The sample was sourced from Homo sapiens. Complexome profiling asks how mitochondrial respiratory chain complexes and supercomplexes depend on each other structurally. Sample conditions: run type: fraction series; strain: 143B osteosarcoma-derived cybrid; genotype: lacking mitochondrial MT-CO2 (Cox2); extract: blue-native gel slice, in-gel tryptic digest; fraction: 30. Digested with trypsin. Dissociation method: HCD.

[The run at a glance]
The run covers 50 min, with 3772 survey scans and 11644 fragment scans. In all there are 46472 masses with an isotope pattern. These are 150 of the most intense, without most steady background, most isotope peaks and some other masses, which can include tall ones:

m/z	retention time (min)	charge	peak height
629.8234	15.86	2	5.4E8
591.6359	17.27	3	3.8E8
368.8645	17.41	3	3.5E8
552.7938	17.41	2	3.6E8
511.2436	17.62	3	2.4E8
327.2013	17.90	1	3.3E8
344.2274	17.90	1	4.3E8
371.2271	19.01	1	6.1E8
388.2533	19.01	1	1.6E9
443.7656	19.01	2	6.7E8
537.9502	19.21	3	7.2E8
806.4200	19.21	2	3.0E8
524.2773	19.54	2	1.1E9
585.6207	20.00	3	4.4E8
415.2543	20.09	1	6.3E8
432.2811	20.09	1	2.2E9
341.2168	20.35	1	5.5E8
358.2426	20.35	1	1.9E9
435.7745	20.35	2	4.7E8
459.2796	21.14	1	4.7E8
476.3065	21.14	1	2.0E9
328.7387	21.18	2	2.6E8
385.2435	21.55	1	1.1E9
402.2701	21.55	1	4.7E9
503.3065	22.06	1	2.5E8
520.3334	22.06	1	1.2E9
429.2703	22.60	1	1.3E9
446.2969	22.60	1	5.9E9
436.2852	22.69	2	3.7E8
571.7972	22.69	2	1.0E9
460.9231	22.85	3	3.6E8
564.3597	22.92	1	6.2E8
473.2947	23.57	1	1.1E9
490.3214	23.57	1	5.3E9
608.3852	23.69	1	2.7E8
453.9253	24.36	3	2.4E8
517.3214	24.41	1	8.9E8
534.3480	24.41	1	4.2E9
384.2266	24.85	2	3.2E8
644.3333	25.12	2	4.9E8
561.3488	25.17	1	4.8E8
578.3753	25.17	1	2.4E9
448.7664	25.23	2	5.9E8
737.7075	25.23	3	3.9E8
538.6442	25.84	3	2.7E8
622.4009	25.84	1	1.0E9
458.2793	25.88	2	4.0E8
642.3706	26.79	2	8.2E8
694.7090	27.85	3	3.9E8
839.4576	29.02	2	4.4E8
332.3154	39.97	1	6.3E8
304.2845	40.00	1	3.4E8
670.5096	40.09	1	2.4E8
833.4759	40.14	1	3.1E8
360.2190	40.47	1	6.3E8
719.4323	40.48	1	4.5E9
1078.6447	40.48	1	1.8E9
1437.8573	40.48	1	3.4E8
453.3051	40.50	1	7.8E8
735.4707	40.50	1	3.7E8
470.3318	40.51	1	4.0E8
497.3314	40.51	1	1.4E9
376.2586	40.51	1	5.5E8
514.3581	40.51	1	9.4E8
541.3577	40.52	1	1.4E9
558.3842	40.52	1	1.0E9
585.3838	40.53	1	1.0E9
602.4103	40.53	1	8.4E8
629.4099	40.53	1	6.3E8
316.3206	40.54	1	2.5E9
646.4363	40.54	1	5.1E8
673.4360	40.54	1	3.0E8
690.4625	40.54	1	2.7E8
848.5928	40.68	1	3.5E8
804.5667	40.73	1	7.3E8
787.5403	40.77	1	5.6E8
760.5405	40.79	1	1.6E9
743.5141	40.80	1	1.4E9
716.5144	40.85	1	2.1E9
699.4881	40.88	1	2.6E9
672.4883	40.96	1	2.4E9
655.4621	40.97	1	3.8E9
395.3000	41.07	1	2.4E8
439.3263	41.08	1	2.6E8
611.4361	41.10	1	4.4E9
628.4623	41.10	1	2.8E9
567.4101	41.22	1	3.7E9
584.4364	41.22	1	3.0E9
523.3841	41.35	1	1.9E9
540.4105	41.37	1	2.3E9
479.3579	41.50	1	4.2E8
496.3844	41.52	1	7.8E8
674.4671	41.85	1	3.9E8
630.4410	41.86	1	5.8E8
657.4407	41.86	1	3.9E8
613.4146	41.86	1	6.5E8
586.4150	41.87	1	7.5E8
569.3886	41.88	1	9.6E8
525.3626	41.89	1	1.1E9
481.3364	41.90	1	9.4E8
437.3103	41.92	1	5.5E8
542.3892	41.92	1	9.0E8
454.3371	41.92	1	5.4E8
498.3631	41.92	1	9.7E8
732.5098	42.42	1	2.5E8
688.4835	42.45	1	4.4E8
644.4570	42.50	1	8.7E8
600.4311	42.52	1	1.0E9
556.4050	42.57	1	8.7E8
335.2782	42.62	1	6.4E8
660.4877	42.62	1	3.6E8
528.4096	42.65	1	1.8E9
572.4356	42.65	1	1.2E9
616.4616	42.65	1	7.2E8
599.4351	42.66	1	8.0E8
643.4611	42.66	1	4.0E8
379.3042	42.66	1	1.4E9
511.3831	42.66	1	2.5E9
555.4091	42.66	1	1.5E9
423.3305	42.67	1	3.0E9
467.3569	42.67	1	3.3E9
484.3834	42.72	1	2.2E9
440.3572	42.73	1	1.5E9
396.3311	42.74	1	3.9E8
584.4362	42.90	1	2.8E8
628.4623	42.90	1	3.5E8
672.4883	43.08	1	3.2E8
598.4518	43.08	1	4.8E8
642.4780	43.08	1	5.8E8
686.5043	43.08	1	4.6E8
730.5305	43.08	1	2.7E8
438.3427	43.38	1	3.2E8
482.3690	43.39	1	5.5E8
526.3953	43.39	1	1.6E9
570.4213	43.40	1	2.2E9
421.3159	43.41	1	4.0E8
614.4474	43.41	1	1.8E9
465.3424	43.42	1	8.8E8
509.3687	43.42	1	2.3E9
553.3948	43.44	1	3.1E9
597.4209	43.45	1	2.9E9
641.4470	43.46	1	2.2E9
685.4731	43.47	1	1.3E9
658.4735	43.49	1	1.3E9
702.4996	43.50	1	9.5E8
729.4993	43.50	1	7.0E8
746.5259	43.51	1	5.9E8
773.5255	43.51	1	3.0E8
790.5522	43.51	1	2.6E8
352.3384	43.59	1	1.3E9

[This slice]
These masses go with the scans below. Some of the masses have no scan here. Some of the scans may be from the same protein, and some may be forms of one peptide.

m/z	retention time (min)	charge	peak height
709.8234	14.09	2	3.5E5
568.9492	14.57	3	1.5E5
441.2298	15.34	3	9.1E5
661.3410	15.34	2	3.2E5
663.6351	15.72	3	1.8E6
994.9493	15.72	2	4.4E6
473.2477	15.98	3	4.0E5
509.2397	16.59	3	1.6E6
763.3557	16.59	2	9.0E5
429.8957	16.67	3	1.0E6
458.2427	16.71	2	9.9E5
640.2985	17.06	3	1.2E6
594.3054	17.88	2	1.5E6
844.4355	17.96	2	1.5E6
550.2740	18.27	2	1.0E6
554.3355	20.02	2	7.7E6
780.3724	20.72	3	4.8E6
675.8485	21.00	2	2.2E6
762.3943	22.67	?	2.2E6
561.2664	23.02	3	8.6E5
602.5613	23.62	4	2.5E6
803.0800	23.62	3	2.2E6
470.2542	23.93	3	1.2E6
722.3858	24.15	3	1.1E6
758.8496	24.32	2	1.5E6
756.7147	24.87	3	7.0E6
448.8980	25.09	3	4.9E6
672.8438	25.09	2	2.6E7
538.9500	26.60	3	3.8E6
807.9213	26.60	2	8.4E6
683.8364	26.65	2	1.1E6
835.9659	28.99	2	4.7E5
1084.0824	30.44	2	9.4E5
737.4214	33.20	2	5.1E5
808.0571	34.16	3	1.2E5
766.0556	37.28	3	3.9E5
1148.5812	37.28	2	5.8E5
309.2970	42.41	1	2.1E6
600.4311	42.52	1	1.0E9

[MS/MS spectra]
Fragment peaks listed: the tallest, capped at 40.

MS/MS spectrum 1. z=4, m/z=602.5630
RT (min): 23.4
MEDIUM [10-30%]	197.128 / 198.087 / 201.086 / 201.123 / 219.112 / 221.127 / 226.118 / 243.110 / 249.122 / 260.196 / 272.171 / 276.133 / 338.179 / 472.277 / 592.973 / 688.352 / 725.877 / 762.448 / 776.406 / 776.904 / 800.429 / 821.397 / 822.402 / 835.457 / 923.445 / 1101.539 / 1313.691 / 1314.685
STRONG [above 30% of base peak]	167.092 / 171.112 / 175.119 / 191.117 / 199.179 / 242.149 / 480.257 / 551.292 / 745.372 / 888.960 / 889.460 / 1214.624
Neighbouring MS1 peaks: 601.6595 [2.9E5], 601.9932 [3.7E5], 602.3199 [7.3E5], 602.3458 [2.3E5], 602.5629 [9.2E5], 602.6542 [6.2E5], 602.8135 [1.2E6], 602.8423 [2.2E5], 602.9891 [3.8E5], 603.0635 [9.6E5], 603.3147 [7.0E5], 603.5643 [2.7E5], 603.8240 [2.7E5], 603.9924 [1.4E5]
Interpretation: AVAFQNPQTHVIENLH[Carbamidomethyl]AAAYR - 0.55 / AVAFQNPQTHVIE[Carbamidomethyl]NLHAAAYR - 0.20
The doubt is over which residue is modified.
Protein: Cytochrome b-c1 complex subunit 2, mitochondrial (UQCRC2, P22695), if the peptide is right
Peak assignments (best match):
171.112: b2+
175.119: y1+
191.117: AF-CO internal
219.112: AF internal
226.118: PQ internal
242.149: b3+
243.110: QN internal
276.133: FQ internal
338.179: y2+
480.257: y4+
551.292: y5+
592.973: y15+++
725.877: y12++
745.372: y6+
776.406: y13++
776.904: y13++ isotope
888.960: y15++
889.460: y15++ isotope
1101.539: y9+
1214.624: y10+
1313.691: y11+
1314.685: y11+ isotope

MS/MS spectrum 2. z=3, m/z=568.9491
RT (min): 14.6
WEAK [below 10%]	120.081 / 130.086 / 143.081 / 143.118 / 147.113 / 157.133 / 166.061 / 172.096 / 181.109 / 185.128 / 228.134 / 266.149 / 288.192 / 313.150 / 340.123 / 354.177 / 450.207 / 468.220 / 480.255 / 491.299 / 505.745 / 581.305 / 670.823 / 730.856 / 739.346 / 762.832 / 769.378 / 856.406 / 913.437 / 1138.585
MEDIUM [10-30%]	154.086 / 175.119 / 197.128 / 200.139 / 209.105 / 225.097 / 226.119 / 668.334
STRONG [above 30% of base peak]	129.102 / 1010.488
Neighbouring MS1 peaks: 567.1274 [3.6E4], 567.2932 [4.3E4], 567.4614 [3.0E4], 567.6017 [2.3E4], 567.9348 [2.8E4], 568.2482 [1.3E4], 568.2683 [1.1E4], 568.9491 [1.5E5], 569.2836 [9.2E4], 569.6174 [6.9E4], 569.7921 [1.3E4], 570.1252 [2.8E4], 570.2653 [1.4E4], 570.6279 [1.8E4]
Interpretation: [Carbamidomethyl]-VAHSDKPGSTSTASFR - 0.70
Protein: Vesicle-associated membrane protein-associated protein A (VAPA, Q9P0L0), if the peptide is right
Peak assignments:
120.081: imm(F)
129.102: a1+
175.119: y1+
181.109: AH-CO internal
200.139: a2+
209.105: AH internal
225.097: HS internal
228.134: b2+
340.123: HSD internal
468.220: HSDK internal
480.255: y4+
505.745: y10++
581.305: y5+
668.334: y6+
670.823: y13++
739.346: y14++
769.378: y7+
856.406: y8+
913.437: y9+
1010.488: y10+
1138.585: y11+

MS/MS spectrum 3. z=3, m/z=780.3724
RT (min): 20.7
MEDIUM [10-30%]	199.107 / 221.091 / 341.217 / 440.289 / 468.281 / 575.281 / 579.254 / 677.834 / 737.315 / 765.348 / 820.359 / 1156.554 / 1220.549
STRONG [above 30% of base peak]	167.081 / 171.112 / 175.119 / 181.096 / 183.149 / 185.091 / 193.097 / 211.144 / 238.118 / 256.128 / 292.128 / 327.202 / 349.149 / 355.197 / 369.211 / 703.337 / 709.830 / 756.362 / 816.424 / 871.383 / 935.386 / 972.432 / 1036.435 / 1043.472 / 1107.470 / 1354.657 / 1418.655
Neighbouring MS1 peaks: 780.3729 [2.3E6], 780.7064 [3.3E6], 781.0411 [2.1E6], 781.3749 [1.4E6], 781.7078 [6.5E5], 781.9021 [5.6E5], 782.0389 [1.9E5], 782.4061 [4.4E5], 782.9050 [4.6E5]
Interpretation: unassigned

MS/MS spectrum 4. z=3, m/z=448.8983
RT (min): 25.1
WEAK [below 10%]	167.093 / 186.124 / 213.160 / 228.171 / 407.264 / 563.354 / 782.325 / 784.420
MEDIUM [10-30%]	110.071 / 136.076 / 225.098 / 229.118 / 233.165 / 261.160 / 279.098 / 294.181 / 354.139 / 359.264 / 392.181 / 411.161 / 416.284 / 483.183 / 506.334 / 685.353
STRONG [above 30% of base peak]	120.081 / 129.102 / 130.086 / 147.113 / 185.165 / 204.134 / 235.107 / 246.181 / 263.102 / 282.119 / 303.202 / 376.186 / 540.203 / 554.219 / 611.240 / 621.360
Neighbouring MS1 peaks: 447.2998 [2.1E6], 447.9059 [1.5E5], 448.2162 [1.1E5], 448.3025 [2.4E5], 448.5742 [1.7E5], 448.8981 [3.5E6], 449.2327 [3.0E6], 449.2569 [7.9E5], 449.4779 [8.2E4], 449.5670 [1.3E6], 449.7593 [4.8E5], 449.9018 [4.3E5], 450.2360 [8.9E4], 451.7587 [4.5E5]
Interpretation: EEHSLQDVIFK - 0.99
Protein: Endoplasmic reticulum-Golgi intermediate compartment protein 2 (ERGIC2, Q96RQ1)
Peak assignments:
110.071: imm(H)
120.081: imm(F)
129.102: y1-H2O+
130.086: y1-NH3+
147.113: y1+
204.134: y3++
294.181: y2+
354.139: EHS internal
407.264: y3+
483.183: b4+
506.334: y4+
621.360: y5+

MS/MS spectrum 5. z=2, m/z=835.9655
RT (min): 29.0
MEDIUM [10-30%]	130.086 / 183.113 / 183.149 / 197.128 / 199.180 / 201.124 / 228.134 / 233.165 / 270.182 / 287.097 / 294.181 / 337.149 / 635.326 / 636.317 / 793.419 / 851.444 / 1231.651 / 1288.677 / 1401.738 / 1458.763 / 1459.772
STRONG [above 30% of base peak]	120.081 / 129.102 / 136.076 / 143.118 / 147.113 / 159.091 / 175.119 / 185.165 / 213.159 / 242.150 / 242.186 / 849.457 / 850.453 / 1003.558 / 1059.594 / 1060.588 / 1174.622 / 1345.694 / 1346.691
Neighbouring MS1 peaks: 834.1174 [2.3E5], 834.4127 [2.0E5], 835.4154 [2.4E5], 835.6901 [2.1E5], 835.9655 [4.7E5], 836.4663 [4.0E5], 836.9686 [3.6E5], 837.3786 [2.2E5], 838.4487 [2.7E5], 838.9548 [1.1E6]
Interpretation: LVINGNPITIFQE[Carbamidomethyl]R - 0.70
Protein: Glyceraldehyde-3-phosphate dehydrogenase (GAPDH, P04406), if the peptide is right
Peak assignments:
120.081: imm(F)
175.119: y1+
185.165: a2+
213.159: b2+
636.317: y4+
850.453: y6+
1060.588: y8+
1174.622: y9+
1231.651: y10+
1345.694: y11+
1346.691: y11+ isotope
1458.763: y12+
1459.772: y12+ isotope

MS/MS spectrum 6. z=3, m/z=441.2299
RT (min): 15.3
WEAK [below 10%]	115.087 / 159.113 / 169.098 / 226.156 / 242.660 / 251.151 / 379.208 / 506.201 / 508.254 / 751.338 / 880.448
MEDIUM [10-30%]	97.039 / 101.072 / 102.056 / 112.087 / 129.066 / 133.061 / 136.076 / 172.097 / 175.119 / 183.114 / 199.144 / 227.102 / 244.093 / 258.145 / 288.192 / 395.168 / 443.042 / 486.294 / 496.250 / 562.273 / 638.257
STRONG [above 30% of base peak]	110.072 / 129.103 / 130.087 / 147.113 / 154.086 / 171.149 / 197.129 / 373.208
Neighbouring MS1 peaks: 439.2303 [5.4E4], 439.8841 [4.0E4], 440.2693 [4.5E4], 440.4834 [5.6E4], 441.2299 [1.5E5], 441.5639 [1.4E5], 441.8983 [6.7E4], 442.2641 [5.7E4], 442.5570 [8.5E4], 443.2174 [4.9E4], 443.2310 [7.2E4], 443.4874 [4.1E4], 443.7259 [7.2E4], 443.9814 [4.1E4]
Interpretation: VVDQEQHLPEK - 0.99
Protein: Intermembrane lipid transfer protein VPS13A (VPS13A, Q96RL7)
Peak assignments:
101.072: imm(Q)
102.056: imm(E)
110.072: imm(H)
129.103: y1-H2O+
130.087: y1-NH3+
147.113: y1+
171.149: a2+
199.144: b2+
227.102: PE internal
244.093: DQ internal
251.151: HL internal
258.145: y2-H2O+
373.208: y3+
379.208: QHL internal
395.168: EQH internal
486.294: y4+
496.250: y8-NH3++
508.254: EQHL internal
562.273: y9++
880.448: y7+

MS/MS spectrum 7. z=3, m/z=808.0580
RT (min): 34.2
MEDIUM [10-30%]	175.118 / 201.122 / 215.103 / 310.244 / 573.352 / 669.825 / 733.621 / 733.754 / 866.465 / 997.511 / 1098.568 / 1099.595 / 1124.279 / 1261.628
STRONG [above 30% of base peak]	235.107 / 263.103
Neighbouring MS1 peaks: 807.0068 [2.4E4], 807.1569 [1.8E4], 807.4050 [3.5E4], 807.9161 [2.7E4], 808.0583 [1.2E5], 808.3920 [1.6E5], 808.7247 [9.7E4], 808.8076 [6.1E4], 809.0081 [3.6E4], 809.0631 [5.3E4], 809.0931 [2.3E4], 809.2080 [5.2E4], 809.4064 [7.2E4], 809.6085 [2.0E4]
Interpretation: DFELDVLEEAYTTEH[Carbamidomethyl]WLVR - 0.25 / DFELDVLEEAYTTE[Carbamidomethyl]HWLVR - 0.10
The doubt is over which residue is modified.
Protein: Dolichyl-diphosphooligosaccharide--protein glycosyltransferase subunit STT3A (STT3A, P46977), if the peptide is right
Peak assignments (best match):
175.118: y1+
215.103: DV internal
235.107: a2+
263.103: b2+
573.352: y4+
997.511: y7+
1098.568: y8+
1261.628: y9+

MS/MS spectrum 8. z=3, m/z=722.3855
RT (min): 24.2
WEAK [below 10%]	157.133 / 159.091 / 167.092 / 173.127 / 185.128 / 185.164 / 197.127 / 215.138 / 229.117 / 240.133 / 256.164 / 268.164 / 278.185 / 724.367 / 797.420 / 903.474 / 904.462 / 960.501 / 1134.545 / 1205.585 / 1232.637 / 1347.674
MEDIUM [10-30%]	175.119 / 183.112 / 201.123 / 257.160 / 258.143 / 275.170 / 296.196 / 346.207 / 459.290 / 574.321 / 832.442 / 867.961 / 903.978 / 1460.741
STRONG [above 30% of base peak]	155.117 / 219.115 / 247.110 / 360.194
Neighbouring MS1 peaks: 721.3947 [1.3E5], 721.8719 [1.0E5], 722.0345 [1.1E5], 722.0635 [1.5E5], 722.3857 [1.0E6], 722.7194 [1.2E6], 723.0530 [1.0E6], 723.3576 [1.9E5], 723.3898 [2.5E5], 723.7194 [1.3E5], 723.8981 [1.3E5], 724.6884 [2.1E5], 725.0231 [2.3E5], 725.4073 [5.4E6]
Interpretation: M[Oxidation]VLAAAGGVEH[Carbamidomethyl]QQLLDLAQK - 0.25 / M[Oxidation]VLAAAGGVE[Carbamidomethyl]HQQLLDLAQK - 0.10
The doubt is over which residue is modified.
Protein: Cytochrome b-c1 complex subunit 1, mitochondrial (UQCRC1, P31930), if the peptide is right
Peak assignments (best match):
157.133: LA-CO internal
183.112: b2-CH4SO+
185.128: LA internal
201.123: VE-CO internal
219.115: a2+
229.117: VE internal
247.110: b2+
256.164: LAA internal
257.160: y2-H2O+
258.143: y2-NH3+
275.170: y2+
296.196: b3-CH4SO+
346.207: y3+
360.194: b3+
459.290: y4+
574.321: y5+
832.442: y15++
867.961: y16++
903.474: y17++
903.978: y17++ isotope

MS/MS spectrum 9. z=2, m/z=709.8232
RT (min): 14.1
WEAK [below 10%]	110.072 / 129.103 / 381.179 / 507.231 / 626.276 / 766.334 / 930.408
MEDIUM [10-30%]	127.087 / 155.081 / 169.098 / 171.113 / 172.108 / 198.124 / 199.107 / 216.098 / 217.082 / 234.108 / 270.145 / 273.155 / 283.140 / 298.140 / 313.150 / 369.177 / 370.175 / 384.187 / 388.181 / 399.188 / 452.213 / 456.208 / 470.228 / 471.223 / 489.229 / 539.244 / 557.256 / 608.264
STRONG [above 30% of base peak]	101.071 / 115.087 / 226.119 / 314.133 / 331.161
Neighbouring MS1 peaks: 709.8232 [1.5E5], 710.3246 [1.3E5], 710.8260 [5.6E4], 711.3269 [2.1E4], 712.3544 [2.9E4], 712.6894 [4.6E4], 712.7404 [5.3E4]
Interpretation: TPAEASSTGQTGPQS - 0.99
Protein: Small ribosomal subunit protein mS40 (MRPS18B, Q9Y676)
Peak assignments:
101.071: imm(Q)
127.087: GP-CO internal
155.081: GP internal
169.098: PA internal
171.113: a2+
198.124: PQ-CO internal
199.107: b2+
216.098: y2-H2O+
217.082: y2-NH3+
226.119: PQ internal
234.108: y2+
270.145: b3+
283.140: GPQ internal
298.140: PAE internal
313.150: y3-H2O+
314.133: y3-NH3+
331.161: y3+
369.177: PAEA internal
370.175: y4-H2O+
381.179: b4-H2O+
384.187: QTGP internal
388.181: y4+
399.188: b4+
452.213: b5-H2O+
456.208: PAEAS internal
470.228: b5+
471.223: y5-H2O+
489.229: y5+
539.244: b6-H2O+
557.256: b6+
626.276: b7-H2O+
930.408: b10+

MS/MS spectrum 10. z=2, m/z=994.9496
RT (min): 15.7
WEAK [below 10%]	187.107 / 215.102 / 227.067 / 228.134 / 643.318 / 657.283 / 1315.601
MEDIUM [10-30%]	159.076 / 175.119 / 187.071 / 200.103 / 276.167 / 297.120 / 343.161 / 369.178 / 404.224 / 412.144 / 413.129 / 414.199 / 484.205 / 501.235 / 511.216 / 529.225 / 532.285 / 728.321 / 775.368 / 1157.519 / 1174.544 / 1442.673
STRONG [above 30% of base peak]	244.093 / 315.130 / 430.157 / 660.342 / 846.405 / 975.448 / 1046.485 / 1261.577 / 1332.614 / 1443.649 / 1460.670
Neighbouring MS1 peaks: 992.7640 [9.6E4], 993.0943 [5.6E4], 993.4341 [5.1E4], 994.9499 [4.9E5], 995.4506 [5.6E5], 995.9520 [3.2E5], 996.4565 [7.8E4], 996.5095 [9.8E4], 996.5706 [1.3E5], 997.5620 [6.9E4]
Interpretation: DAQDVQASQAEADQQQTR - 0.99
Protein: Ribosome-binding protein 1 (RRBP1, Q9P2E9)
Peak assignments:
159.076: a2+
175.119: y1+
187.071: b2+
187.107: DV-CO internal
200.103: AQ internal
215.102: DV internal
228.134: VQ internal
244.093: QD internal
276.167: y2+
297.120: b3-H2O+
315.130: b3+
343.161: QDV internal
404.224: y3+
412.144: b4-H2O+
413.129: b4-NH3+
414.199: AQDV internal
430.157: b4+
511.216: b5-H2O+
529.225: b5+
532.285: y4+
643.318: y5-NH3+
657.283: b6+
660.342: y5+
728.321: b7+
775.368: y6+
846.405: y7+
975.448: y8+
1046.485: y9+
1157.519: y10-NH3+
1174.544: y10+
1261.577: y11+
1332.614: y12+
1442.673: y13-H2O+
1443.649: y13-NH3+
1460.670: y13+

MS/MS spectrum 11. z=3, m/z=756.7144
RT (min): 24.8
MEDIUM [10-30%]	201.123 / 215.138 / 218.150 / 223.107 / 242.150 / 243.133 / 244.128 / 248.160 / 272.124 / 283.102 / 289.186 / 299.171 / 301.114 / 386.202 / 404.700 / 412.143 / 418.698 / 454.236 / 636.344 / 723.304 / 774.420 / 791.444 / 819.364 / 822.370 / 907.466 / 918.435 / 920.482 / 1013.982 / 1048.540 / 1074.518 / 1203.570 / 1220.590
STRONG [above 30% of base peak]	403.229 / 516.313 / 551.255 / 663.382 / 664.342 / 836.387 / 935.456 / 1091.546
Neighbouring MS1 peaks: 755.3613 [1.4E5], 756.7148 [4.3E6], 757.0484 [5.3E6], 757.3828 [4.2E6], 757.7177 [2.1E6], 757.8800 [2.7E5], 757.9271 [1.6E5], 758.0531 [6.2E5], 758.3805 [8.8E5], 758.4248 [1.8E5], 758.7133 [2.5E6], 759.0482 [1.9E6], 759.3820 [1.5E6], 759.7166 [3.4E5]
Interpretation: LGEHNID[Carbamidomethyl]VLEGNEQFINAAK - 0.90
Protein: Trypsin (P00761, Sus scrofa), a common contaminant
Peak assignments:
201.123: y2-NH3+
215.138: LE-CO internal
218.150: y2+
243.133: LE internal
244.128: D[Carbamidomethyl]V-CO internal
272.124: D[Carbamidomethyl]V internal
283.102: EGN-H2O internal
289.186: y3+
299.171: INA internal
301.114: EGN internal
386.202: y4-NH3+
403.229: y4+
418.698: b7++
516.313: y5+
551.255: b5+
636.344: a6+
663.382: y6+
664.342: b6+
774.420: y7-NH3+
791.444: y7+
819.364: b7-NH3+
836.387: b7+
907.466: a8+
918.435: b8-NH3+
920.482: y8+
935.456: b8+
1048.540: b9+
1074.518: y10-NH3+
1091.546: y10+
1203.570: y11-NH3+
1220.590: y11+

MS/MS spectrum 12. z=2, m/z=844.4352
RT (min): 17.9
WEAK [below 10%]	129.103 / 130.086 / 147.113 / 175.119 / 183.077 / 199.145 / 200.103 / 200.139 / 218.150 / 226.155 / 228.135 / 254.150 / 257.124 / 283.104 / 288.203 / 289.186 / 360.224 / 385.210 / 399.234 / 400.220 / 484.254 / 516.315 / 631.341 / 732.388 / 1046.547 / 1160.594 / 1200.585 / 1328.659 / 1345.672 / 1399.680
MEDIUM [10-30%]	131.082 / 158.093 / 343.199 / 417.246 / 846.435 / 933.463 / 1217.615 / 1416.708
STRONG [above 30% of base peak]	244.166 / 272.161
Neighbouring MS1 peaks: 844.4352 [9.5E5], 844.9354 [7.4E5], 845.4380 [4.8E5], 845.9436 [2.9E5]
Interpretation: [Carbamidomethyl]-TIAQGNLSNTDVQAAK - 0.60
Protein: Cytochrome b-c1 complex subunit 2, mitochondrial (UQCRC2, P22695), if the peptide is right
Peak assignments:
129.103: y1-H2O+
130.086: y1-NH3+
131.082: a1+
147.113: y1+
200.103: AQ internal
200.139: y2-H2O+
218.150: y2+
228.135: NL internal
244.166: a2+
254.150: b2-H2O+
257.124: AQG internal
272.161: b2+
289.186: y3+
343.199: b3+
399.234: y4-H2O+
400.220: y4-NH3+
417.246: y4+
516.315: y5+
631.341: y6+
732.388: y7+
846.435: y8+
933.463: y9+
1046.547: y10+
1160.594: y11+
1200.585: y12-NH3+
1217.615: y12+
1345.672: y13+
1399.680: b13+
1416.708: y14+

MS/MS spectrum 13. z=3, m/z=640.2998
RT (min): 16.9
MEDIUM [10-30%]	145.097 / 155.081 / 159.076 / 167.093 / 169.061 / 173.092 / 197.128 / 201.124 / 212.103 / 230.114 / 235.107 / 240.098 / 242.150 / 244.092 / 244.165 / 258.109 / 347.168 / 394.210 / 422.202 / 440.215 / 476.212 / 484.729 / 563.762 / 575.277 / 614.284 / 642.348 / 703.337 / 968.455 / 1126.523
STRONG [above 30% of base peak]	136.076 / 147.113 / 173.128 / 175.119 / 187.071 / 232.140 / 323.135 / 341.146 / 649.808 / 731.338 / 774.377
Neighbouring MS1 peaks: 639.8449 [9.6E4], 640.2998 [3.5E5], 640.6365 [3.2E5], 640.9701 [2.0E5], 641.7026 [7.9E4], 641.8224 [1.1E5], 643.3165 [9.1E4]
Interpretation: EGATVYATGTH[Carbamidomethyl]AQVEDGR - 0.90
Protein: Pyrroline-5-carboxylate reductase 1, mitochondrial (PYCR1, P32322)
Peak assignments:
136.076: imm(Y)
145.097: AT-CO internal
155.081: AT-H2O internal
159.076: a2+
169.061: b2-H2O+
173.092: AT internal
173.128: TV-CO internal
175.119: y1+
187.071: b2+
201.124: TV internal
230.114: a3+
232.140: y2+
235.107: YA internal
240.098: b3-H2O+
258.109: b3+
341.146: b4-H2O+
347.168: y3+
440.215: b5-H2O+
476.212: y4+
484.729: y8++
563.762: y10++
575.277: y5+
614.284: y11++
649.808: y12++
703.337: y6+
731.338: y13++
774.377: y7+
968.455: y8+
1126.523: y10+

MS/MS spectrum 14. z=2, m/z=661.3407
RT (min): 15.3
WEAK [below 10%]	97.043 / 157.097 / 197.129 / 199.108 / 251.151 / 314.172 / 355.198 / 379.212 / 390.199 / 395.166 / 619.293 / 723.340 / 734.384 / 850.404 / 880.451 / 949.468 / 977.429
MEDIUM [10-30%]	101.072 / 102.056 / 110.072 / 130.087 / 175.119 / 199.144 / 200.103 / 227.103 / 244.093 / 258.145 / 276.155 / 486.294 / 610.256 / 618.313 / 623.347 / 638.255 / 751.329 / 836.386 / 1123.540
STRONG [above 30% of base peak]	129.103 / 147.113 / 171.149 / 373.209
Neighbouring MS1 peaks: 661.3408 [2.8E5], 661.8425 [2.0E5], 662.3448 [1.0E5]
The same neutral mass as scan 6, at another charge and at about the same time. Shared peaks include that scan's b2+, y1+, y3+, y4+ and y7+.
Interpretation: VVDQEQHLPEK - 0.99
Protein: Intermembrane lipid transfer protein VPS13A (VPS13A, Q96RL7)
Peak assignments:
101.072: imm(Q)
102.056: imm(E)
110.072: imm(H)
129.103: y1-H2O+
130.087: y1-NH3+
147.113: y1+
171.149: a2+
199.108: PE-CO internal
199.144: b2+
227.103: PE internal
244.093: DQ internal
251.151: HL internal
258.145: y2-H2O+
276.155: y2+
314.172: b3+
355.198: y3-H2O+
373.209: y3+
379.212: QHL internal
395.166: EQH internal
486.294: y4+
623.347: y5+
734.384: y6-NH3+
836.386: b7+
880.451: y7+
949.468: b8+
1123.540: y9+

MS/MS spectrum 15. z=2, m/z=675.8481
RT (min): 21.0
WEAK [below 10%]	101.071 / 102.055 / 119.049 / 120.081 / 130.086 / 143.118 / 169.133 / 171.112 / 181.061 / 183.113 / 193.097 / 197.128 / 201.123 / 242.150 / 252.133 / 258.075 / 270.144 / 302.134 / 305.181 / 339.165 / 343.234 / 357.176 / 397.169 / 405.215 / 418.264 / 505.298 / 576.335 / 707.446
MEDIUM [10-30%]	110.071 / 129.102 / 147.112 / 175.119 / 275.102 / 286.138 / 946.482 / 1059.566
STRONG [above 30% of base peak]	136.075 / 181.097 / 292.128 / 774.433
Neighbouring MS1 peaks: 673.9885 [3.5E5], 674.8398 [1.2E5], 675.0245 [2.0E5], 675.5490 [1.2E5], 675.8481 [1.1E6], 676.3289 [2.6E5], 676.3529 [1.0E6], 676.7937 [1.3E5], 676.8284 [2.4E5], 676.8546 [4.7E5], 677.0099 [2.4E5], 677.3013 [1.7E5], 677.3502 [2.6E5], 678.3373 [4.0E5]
Interpretation: YQLD[Carbamidomethyl]PTASISAK - 0.90
Protein: Non-selective voltage-gated ion channel VDAC2 (VDAC2, P45880)
Peak assignments:
101.071: imm(Q)
129.102: y1-H2O+
130.086: y1-NH3+
136.075: imm(Y)
147.112: y1+
201.123: y2-NH3+
242.150: QL internal
252.133: PTA-H2O internal
270.144: PTA internal
275.102: b2-NH3+
286.138: LD[Carbamidomethyl] internal
292.128: b2+
305.181: y3+
357.176: PTAS internal
405.215: b3+
418.264: y4+
505.298: y5+
576.335: y6+
774.433: y8+
946.482: y9+
1059.566: y10+

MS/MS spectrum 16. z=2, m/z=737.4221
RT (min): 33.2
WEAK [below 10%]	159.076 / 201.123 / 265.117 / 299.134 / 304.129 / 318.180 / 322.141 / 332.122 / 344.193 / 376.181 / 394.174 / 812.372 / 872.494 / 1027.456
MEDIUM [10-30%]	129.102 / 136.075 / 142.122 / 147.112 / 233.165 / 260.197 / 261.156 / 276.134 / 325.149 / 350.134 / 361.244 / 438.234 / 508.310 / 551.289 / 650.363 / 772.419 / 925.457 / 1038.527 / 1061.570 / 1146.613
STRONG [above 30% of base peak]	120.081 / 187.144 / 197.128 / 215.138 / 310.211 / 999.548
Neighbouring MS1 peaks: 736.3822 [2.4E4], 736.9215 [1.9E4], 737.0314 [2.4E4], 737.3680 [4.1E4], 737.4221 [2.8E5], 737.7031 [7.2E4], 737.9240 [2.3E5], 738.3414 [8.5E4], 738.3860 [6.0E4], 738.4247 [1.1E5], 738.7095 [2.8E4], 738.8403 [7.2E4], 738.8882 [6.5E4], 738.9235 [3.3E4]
Interpretation: LTIFGAVTYFTIK - 0.99
Protein: Outer mitochondrial transmembrane helix translocase (ATAD1, Q8NBU5)
Peak assignments:
120.081: imm(F)
129.102: y1-H2O+
136.075: imm(Y)
147.112: y1+
187.144: a2+
197.128: b2-H2O+
201.123: VT internal
215.138: b2+
260.197: y2+
265.117: TY internal
276.134: FGA internal
310.211: b3-H2O+
318.180: IFG internal
361.244: y3+
508.310: y4+
772.419: y6+
999.548: y9+
1146.613: y10+

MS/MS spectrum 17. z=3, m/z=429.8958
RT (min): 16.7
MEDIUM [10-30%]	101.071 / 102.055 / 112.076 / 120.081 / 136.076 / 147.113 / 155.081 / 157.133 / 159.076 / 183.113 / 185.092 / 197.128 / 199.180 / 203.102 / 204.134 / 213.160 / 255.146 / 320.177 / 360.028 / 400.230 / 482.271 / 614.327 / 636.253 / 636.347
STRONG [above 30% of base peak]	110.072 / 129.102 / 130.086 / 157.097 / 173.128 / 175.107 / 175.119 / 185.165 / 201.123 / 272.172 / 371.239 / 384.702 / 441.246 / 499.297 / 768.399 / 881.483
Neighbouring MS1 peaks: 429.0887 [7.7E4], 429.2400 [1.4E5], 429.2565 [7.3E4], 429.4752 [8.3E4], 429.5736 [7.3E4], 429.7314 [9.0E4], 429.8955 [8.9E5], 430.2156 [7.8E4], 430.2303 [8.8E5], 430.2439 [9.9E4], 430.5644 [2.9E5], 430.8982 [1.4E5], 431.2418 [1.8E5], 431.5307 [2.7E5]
Interpretation: TTVLAM[Carbamidomethyl]DQVPR - 0.20 / TTVLAMD[Carbamidomethyl]QVPR - 0.05 / [Carbamidomethyl]-TTVLAMDQVPR - 0.05
The doubt is over which residue is modified.
Protein: NAD(P) transhydrogenase, mitochondrial (NNT, Q13423), if the peptide is right
Peak assignments (best match):
101.071: imm(Q)
175.107: a2+
175.119: y1+
185.092: b2-H2O+
203.102: b2+
255.146: y2-NH3+
272.172: y2+
371.239: y3+
482.271: y4-NH3+
499.297: y4+
614.327: y5+

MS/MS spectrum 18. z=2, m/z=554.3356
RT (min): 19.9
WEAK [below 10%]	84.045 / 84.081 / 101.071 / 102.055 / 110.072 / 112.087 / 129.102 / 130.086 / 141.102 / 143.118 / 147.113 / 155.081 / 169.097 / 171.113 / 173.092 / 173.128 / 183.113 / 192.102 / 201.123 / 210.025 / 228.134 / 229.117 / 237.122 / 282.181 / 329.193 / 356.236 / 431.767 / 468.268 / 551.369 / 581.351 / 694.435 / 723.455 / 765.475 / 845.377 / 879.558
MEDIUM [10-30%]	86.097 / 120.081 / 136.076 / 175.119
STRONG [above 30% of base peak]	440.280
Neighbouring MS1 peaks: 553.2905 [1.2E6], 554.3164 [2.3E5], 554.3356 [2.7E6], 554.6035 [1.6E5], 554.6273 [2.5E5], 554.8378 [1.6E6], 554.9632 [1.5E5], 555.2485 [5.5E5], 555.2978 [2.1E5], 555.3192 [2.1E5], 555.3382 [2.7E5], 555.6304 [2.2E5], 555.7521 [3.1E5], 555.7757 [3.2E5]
Interpretation: LDPALIRPGR - 0.30 / LDPALLRPGR - 0.30 / IDPAILRPGR - 0.30
The I/L forms fit the peaks equally well.
Protein: Transitional endoplasmic reticulum ATPase (VCP, P55072) (or a close relative)
Peak assignments (best match):
86.097: imm(L/I)
112.087: imm(R-NH3)
141.102: PA-CO internal
155.081: PG internal
169.097: PA internal
175.119: y1+
201.123: a2+
229.117: b2+
282.181: PAL internal
329.193: y3+
356.236: y6++
431.767: y8-NH3++
440.280: y8++
468.268: y4-NH3+
551.369: PALIR internal
581.351: y5-NH3+
694.435: y6-NH3+
765.475: y7-NH3+
879.558: y8+

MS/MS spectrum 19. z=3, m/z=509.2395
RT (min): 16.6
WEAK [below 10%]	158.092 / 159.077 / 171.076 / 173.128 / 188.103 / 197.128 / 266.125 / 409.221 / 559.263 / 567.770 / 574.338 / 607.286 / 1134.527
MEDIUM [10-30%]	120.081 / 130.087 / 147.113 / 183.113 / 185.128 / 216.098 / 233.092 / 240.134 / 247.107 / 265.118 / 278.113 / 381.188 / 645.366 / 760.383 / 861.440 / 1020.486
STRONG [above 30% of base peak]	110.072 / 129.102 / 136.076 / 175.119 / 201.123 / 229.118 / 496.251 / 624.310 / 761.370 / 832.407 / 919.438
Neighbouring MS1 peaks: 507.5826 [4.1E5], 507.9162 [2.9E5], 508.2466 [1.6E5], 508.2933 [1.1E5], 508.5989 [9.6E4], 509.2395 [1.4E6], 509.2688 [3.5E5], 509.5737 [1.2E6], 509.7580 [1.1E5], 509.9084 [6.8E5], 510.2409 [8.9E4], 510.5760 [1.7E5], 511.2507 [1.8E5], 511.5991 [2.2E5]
Interpretation: VEYNTSAHQSSFR - 0.99
Protein: Intermembrane lipid transfer protein VPS13A (VPS13A, Q96RL7)
Peak assignments:
110.072: imm(H)
120.081: imm(F)
136.076: imm(Y)
158.092: y1-NH3+
159.077: SA internal
175.119: y1+
188.103: NT-CO internal
201.123: a2+
216.098: NT internal
229.118: b2+
266.125: HQ internal
278.113: YN internal
381.188: y6++
409.221: y3+
496.251: y4+
567.770: y10++
607.286: y5-NH3+
624.310: y5+
761.370: y6+
832.407: y7+
919.438: y8+
1020.486: y9+
1134.527: y10+

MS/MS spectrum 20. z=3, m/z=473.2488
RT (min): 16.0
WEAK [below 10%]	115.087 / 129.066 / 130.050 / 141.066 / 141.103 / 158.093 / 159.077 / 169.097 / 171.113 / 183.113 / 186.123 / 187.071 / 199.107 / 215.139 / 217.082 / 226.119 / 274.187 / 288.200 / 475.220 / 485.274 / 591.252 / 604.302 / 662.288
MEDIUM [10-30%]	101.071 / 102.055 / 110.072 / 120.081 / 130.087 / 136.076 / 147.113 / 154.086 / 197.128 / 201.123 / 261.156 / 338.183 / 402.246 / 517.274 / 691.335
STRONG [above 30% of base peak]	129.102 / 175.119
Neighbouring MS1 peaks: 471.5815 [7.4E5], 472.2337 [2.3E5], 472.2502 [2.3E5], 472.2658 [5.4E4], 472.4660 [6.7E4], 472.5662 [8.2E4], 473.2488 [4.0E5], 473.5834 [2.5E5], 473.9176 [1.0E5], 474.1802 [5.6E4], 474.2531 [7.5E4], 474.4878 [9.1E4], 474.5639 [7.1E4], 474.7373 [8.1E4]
Interpretation: [Carbamidomethyl]-LKGELESSDQVR - 0.80
Protein: Ribosome-binding protein 1 (RRBP1, Q9P2E9), if the peptide is right
Peak assignments:
101.071: imm(Q)
102.055: imm(E)
141.103: b2-H2O++
158.093: y1-NH3+
171.113: b1+
175.119: y1+
274.187: y2+
402.246: y3+
485.274: b4+
517.274: y4+
604.302: y5+
691.335: y6+

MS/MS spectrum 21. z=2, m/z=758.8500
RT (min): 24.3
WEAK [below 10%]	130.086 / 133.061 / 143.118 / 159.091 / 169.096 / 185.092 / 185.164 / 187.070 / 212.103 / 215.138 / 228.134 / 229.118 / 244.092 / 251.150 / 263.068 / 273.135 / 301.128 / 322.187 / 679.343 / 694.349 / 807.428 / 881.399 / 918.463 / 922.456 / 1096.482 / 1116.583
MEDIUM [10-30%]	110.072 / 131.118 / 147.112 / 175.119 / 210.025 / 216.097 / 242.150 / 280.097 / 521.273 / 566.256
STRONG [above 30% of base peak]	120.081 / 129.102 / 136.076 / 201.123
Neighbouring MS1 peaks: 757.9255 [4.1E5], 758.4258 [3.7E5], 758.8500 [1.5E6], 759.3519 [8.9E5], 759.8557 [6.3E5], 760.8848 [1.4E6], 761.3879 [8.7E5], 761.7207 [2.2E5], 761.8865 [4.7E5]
Interpretation: DIKDEIAHISDM[Oxidation]N - 0.90
Protein: Inhibitor of nuclear factor kappa-B kinase-interacting protein (IKBIP, Q70UQ0)
Peak assignments:
110.072: imm(H)
133.061: y1+
201.123: a2+
216.097: y2-CH4SO+
229.118: b2+
263.068: y2-NH3+
280.097: y2+
922.456: b8+

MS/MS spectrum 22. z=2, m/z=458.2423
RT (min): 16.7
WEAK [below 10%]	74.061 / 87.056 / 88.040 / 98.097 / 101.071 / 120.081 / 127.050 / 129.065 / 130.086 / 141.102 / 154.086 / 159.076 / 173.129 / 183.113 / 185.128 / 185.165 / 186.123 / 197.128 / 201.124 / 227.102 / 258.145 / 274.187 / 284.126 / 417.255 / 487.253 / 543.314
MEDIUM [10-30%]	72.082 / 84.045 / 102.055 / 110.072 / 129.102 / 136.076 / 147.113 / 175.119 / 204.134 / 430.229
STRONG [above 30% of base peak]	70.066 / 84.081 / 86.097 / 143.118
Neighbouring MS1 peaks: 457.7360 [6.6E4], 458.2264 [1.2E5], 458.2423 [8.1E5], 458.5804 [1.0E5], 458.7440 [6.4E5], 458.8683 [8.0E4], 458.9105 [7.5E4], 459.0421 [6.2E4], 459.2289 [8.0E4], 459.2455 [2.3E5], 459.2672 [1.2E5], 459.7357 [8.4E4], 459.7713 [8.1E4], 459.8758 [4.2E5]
Interpretation: LSD[Carbamidomethyl]IPEGK - 0.40 / [Carbamidomethyl]-LSDIPEGK - 0.30
The doubt is over which residue is modified.
Protein: Cytochrome b-c1 complex subunit Rieske, mitochondrial (UQCRFS1, P47985) (or a close relative), if the peptide is right
Peak assignments (best match):
70.066: imm(P)
84.045: imm(E-H2O)
84.081: imm(K-NH3)
86.097: imm(L/I)
102.055: imm(E)
129.102: y1-H2O+
130.086: y1-NH3+
147.113: y1+
173.129: a2+
183.113: b2-H2O+
186.123: y2-H2O+
201.124: b2+
204.134: y2+
227.102: PE internal
284.126: PEG internal
430.229: y4+
543.314: y5+

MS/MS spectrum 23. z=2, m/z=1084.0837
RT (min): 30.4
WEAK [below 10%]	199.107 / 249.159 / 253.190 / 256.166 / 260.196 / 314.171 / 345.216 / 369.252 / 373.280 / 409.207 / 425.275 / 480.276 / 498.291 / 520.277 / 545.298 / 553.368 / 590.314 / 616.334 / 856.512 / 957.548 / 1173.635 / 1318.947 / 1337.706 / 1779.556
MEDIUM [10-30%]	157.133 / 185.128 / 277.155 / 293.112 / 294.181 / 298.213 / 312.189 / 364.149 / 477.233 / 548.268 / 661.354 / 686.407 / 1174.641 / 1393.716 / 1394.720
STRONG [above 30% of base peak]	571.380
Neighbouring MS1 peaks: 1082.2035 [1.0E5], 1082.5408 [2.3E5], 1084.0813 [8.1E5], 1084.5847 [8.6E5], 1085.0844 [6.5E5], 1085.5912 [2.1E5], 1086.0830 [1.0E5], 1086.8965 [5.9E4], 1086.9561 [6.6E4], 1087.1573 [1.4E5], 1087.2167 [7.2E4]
Interpretation: ALLYEAIGYSETAVDPTLLK - 0.99
Protein: Intermembrane lipid transfer protein VPS13A (VPS13A, Q96RL7)
Peak assignments:
157.133: a2+
185.128: b2+
199.107: PT internal
249.159: LY-CO internal
260.196: y2+
277.155: LY internal
293.112: YE internal
294.181: PTL-H2O internal
298.213: b3+
312.189: PTL internal
314.171: EAI internal
364.149: YEA internal
373.280: y3+
425.275: PTLL internal
477.233: LYEA internal
553.368: y5-H2O+
571.380: y5+
590.314: b5+
661.354: b6+
686.407: y6+
856.512: y8+
1173.635: y11+
1393.716: y13+
1394.720: y13+ isotope

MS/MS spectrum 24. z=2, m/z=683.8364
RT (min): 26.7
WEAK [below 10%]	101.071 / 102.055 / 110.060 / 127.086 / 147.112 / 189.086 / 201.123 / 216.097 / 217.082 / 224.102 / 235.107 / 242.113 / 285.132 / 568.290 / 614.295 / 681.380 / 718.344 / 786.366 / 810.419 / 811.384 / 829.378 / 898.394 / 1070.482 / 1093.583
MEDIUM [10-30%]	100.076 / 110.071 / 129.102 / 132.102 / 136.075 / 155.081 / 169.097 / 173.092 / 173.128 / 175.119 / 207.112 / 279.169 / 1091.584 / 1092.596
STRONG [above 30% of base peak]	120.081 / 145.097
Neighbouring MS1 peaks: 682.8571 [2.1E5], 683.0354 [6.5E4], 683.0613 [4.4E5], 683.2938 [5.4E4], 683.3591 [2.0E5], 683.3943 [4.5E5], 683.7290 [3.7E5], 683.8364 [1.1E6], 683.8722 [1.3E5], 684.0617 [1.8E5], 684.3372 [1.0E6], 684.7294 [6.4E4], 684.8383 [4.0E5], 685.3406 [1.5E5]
Interpretation: ATSEIFHSQSFL - 0.85
Protein: Septin-10 (SEPTIN10, Q9P0V9)
Peak assignments:
101.071: imm(Q)
102.055: imm(E)
110.071: imm(H)
120.081: imm(F)
132.102: y1+
145.097: a2+
155.081: b2-H2O+
173.092: b2+
189.086: TS internal
207.112: SF-CO internal
216.097: SQ internal
217.082: SE internal
235.107: SF internal
242.113: b3-H2O+
279.169: y2+
285.132: FH internal
718.344: y6+
786.366: b7+
1070.482: b10-H2O+

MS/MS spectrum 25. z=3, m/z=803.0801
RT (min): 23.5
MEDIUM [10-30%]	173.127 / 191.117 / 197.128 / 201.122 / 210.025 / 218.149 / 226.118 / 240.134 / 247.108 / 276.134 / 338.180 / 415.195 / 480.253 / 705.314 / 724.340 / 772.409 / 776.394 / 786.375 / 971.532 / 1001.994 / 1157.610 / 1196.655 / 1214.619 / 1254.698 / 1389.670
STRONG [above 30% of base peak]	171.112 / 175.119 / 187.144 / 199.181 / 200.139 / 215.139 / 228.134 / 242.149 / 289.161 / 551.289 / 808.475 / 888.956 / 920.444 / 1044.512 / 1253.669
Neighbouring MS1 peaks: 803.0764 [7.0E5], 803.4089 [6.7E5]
Interpretation: AVAFQNPQTH[Carbamidomethyl]VIENLHAAAYR - 0.60
Protein: Cytochrome b-c1 complex subunit 2, mitochondrial (UQCRC2, P22695), if the peptide is right
Peak assignments:
171.112: b2+
175.119: y1+
242.149: b3+
338.180: y2+
480.253: y4+
551.289: y5+
776.394: y13++
888.956: y15++
920.444: b16-NH3++
1044.512: y9+
1157.610: y10+

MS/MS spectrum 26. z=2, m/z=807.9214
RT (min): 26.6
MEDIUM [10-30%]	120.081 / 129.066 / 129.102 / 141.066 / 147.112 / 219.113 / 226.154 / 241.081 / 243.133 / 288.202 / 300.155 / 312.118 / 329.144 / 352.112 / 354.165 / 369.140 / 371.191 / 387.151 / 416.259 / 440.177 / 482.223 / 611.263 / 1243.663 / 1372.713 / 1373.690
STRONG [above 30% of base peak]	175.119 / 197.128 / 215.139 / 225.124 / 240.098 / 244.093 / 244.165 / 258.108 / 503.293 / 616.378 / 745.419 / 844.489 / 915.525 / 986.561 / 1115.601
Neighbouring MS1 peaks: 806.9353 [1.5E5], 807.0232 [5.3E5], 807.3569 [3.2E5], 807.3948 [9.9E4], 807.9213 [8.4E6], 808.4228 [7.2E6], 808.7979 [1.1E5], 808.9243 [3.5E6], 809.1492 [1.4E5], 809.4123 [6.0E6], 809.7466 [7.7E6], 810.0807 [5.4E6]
Interpretation: EIEQEAAVELSQLR - 0.99
Protein: Cytochrome b-c1 complex subunit Rieske, mitochondrial (UQCRFS1, P47985)
Peak assignments:
175.119: y1+
215.139: a2+
225.124: b2-H2O+
240.098: EQ-H2O internal
243.133: b2+
258.108: EQ internal
288.202: y2+
300.155: AVE internal
329.144: QEA internal
354.165: b3-H2O+
369.140: EQE-H2O internal
371.191: IEQ internal
387.151: EQE internal
416.259: y3+
482.223: b4-H2O+
503.293: y4+
611.263: b5-H2O+
616.378: y5+
745.419: y6+
844.489: y7+
915.525: y8+
986.561: y9+
1115.601: y10+
1243.663: y11+
1372.713: y12+

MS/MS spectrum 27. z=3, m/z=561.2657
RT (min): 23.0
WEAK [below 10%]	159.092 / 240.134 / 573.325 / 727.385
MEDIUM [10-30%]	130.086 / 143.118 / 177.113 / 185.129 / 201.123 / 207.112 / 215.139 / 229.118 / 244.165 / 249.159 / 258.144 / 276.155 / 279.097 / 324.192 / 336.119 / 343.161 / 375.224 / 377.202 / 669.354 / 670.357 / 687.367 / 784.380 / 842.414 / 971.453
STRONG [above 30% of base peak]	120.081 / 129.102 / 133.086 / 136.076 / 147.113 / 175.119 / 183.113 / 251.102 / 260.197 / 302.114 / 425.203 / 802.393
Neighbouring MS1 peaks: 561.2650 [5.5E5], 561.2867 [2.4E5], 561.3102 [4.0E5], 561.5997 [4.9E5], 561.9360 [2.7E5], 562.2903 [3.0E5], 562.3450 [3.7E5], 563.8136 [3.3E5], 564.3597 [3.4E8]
Interpretation: DYGVYLEDSGH[Carbamidomethyl]TLR - 0.30 / DYGVYLED[Carbamidomethyl]SGHTLR - 0.05
The doubt is over which residue is modified.
Protein: Peroxiredoxin-4 (PRDX4, Q13162), if the peptide is right
Peak assignments (best match):
136.076: imm(Y)
175.119: y1+
251.102: a2+
279.097: b2+
336.119: b3+
727.385: y6+
842.414: y7+
971.453: y8+

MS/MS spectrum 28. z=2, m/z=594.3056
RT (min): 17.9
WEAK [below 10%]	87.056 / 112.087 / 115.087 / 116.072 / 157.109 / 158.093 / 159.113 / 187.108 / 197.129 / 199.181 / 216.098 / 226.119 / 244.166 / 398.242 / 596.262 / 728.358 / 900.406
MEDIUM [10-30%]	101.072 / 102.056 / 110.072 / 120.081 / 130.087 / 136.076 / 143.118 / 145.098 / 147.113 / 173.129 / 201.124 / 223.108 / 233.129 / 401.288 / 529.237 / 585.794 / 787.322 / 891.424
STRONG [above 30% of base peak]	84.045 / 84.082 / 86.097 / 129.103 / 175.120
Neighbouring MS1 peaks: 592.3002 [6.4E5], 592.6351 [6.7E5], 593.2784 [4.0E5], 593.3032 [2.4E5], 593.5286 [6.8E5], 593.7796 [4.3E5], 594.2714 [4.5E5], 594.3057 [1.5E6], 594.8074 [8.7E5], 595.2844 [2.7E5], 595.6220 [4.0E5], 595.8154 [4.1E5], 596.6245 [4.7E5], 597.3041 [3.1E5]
Interpretation: RQEEEDLLR - 0.90
Protein: Isoform 4 of Inhibitor of nuclear factor kappa-B kinase-interacting protein (IKBIP, Q70UQ0-4)
Peak assignments:
84.045: imm(E-H2O)
86.097: imm(L/I)
101.072: imm(Q)
102.056: imm(E)
112.087: imm(R-NH3)
157.109: y1-H2O+
158.093: y1-NH3+
175.120: y1+
401.288: y3+
585.794: parent-NH3++
787.322: b6+
900.406: b7+

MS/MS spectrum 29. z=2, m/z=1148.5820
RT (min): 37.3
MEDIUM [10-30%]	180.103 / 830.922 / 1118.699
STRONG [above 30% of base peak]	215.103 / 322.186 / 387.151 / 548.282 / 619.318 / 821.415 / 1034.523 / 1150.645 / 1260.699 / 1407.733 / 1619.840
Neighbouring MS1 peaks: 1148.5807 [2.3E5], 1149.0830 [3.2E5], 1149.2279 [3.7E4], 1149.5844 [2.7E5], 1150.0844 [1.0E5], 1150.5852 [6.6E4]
Interpretation: GDVDILM[Oxidation]EFLLNVTTAPEFR - 0.90
Protein: Cytochrome b-c1 complex subunit 2, mitochondrial (UQCRC2, P22695)
Peak assignments:
215.103: DV internal
322.186: y2+
387.151: b4+
548.282: y4+
619.318: y5+
821.415: y7+
1034.523: y9+
1260.699: y11+
1619.840: y14-CH4SO+

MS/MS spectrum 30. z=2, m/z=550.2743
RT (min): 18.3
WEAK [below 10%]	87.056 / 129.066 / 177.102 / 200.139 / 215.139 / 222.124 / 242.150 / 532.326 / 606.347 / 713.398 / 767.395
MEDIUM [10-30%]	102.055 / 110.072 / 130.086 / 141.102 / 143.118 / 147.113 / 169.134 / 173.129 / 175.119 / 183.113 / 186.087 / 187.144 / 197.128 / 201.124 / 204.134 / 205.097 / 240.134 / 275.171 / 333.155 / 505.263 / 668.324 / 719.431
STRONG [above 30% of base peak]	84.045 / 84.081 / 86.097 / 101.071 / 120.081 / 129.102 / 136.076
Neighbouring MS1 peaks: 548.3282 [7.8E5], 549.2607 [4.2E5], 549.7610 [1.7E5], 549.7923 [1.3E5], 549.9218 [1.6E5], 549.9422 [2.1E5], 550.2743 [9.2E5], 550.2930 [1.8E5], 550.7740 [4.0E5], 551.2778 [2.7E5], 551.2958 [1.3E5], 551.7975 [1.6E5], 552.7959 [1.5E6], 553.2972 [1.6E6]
Interpretation: FGQVYTE[Carbamidomethyl]AK - 0.70
Protein: Dolichyl-diphosphooligosaccharide--protein glycosyltransferase subunit STT3A (STT3A, P46977), if the peptide is right
Peak assignments:
84.045: imm(Q-NH3)
84.081: imm(K-NH3)
101.071: imm(Q)
120.081: imm(F)
129.102: y1-H2O+
130.086: y1-NH3+
136.076: imm(Y)
147.113: y1+
177.102: a2+
200.139: y2-H2O+
201.124: y2-NH3+
205.097: b2+
333.155: b3+
505.263: y4+
668.324: y5+
767.395: y6+

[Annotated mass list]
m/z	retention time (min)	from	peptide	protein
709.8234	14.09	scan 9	TPAEASSTGQTGPQS	MRPS18B
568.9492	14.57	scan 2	[Carbamidomethyl]-VAHSDKPGSTSTASFR (uncertain)	VAPA, if the peptide is right
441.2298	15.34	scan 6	VVDQEQHLPEK	VPS13A
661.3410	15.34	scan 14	VVDQEQHLPEK	VPS13A
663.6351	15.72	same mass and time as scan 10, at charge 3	DAQDVQASQAEADQQQTR	RRBP1
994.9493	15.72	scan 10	DAQDVQASQAEADQQQTR	RRBP1
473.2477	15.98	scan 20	[Carbamidomethyl]-LKGELESSDQVR (uncertain)	RRBP1, if the peptide is right
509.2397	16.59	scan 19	VEYNTSAHQSSFR	VPS13A
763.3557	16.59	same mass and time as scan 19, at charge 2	VEYNTSAHQSSFR	VPS13A
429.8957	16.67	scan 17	TTVLAM[Carbamidomethyl]DQVPR (only a guess)	NNT, if the peptide is right
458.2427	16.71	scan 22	LSD[Carbamidomethyl]IPEGK (only a guess)	UQCRFS1 (or a close relative), if the peptide is right
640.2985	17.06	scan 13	EGATVYATGTH[Carbamidomethyl]AQVEDGR	PYCR1
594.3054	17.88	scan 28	RQEEEDLLR	IKBIP
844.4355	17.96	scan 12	[Carbamidomethyl]-TIAQGNLSNTDVQAAK (uncertain)	UQCRC2, if the peptide is right
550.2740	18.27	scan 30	FGQVYTE[Carbamidomethyl]AK (uncertain)	STT3A, if the peptide is right
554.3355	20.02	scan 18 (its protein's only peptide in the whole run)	LDPALIRPGR (I or L uncertain)	VCP (or a close relative) (rests on one peptide)
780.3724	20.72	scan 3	unknown	-
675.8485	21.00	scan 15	YQLD[Carbamidomethyl]PTASISAK	VDAC2
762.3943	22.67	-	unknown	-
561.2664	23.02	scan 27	DYGVYLEDSGH[Carbamidomethyl]TLR (only a guess)	PRDX4, if the peptide is right
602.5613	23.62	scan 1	AVAFQNPQTHVIENLH[Carbamidomethyl]AAAYR (uncertain)	UQCRC2, if the peptide is right
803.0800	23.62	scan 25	AVAFQNPQTH[Carbamidomethyl]VIENLHAAAYR (uncertain)	UQCRC2, if the peptide is right
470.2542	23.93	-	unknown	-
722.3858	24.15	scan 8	M[Oxidation]VLAAAGGVEH[Carbamidomethyl]QQLLDLAQK (only a guess)	UQCRC1, if the peptide is right
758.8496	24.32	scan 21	DIKDEIAHISDM[Oxidation]N	IKBIP
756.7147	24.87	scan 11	LGEHNID[Carbamidomethyl]VLEGNEQFINAAK	Trypsin (P00761) of Sus scrofa, a contaminant
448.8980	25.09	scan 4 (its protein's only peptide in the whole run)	EEHSLQDVIFK	ERGIC2 (rests on one peptide)
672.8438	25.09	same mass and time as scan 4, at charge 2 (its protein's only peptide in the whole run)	EEHSLQDVIFK	ERGIC2 (rests on one peptide)
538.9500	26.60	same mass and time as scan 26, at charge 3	EIEQEAAVELSQLR	UQCRFS1
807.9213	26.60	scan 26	EIEQEAAVELSQLR	UQCRFS1
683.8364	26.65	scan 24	ATSEIFHSQSFL	SEPTIN10
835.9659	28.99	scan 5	LVINGNPITIFQE[Carbamidomethyl]R (uncertain)	GAPDH, if the peptide is right
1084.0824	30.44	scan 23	ALLYEAIGYSETAVDPTLLK	VPS13A
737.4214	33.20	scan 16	LTIFGAVTYFTIK	ATAD1
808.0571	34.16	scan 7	DFELDVLEEAYTTEH[Carbamidomethyl]WLVR (only a guess)	STT3A, if the peptide is right
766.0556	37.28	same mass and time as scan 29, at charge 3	GDVDILM[Oxidation]EFLLNVTTAPEFR	UQCRC2
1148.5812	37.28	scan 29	GDVDILM[Oxidation]EFLLNVTTAPEFR	UQCRC2
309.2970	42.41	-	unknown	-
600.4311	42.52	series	likely a PEG-type polymer or detergent, one of a series with steps of C2H4O	-

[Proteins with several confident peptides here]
- Scans 6, 14, 19 and 23: 3 peptides of Intermembrane lipid transfer protein VPS13A (VPS13A, Q96RL7). These scans cover residues 125-135, 464-483 and 2632-2644 of its 3174 residues.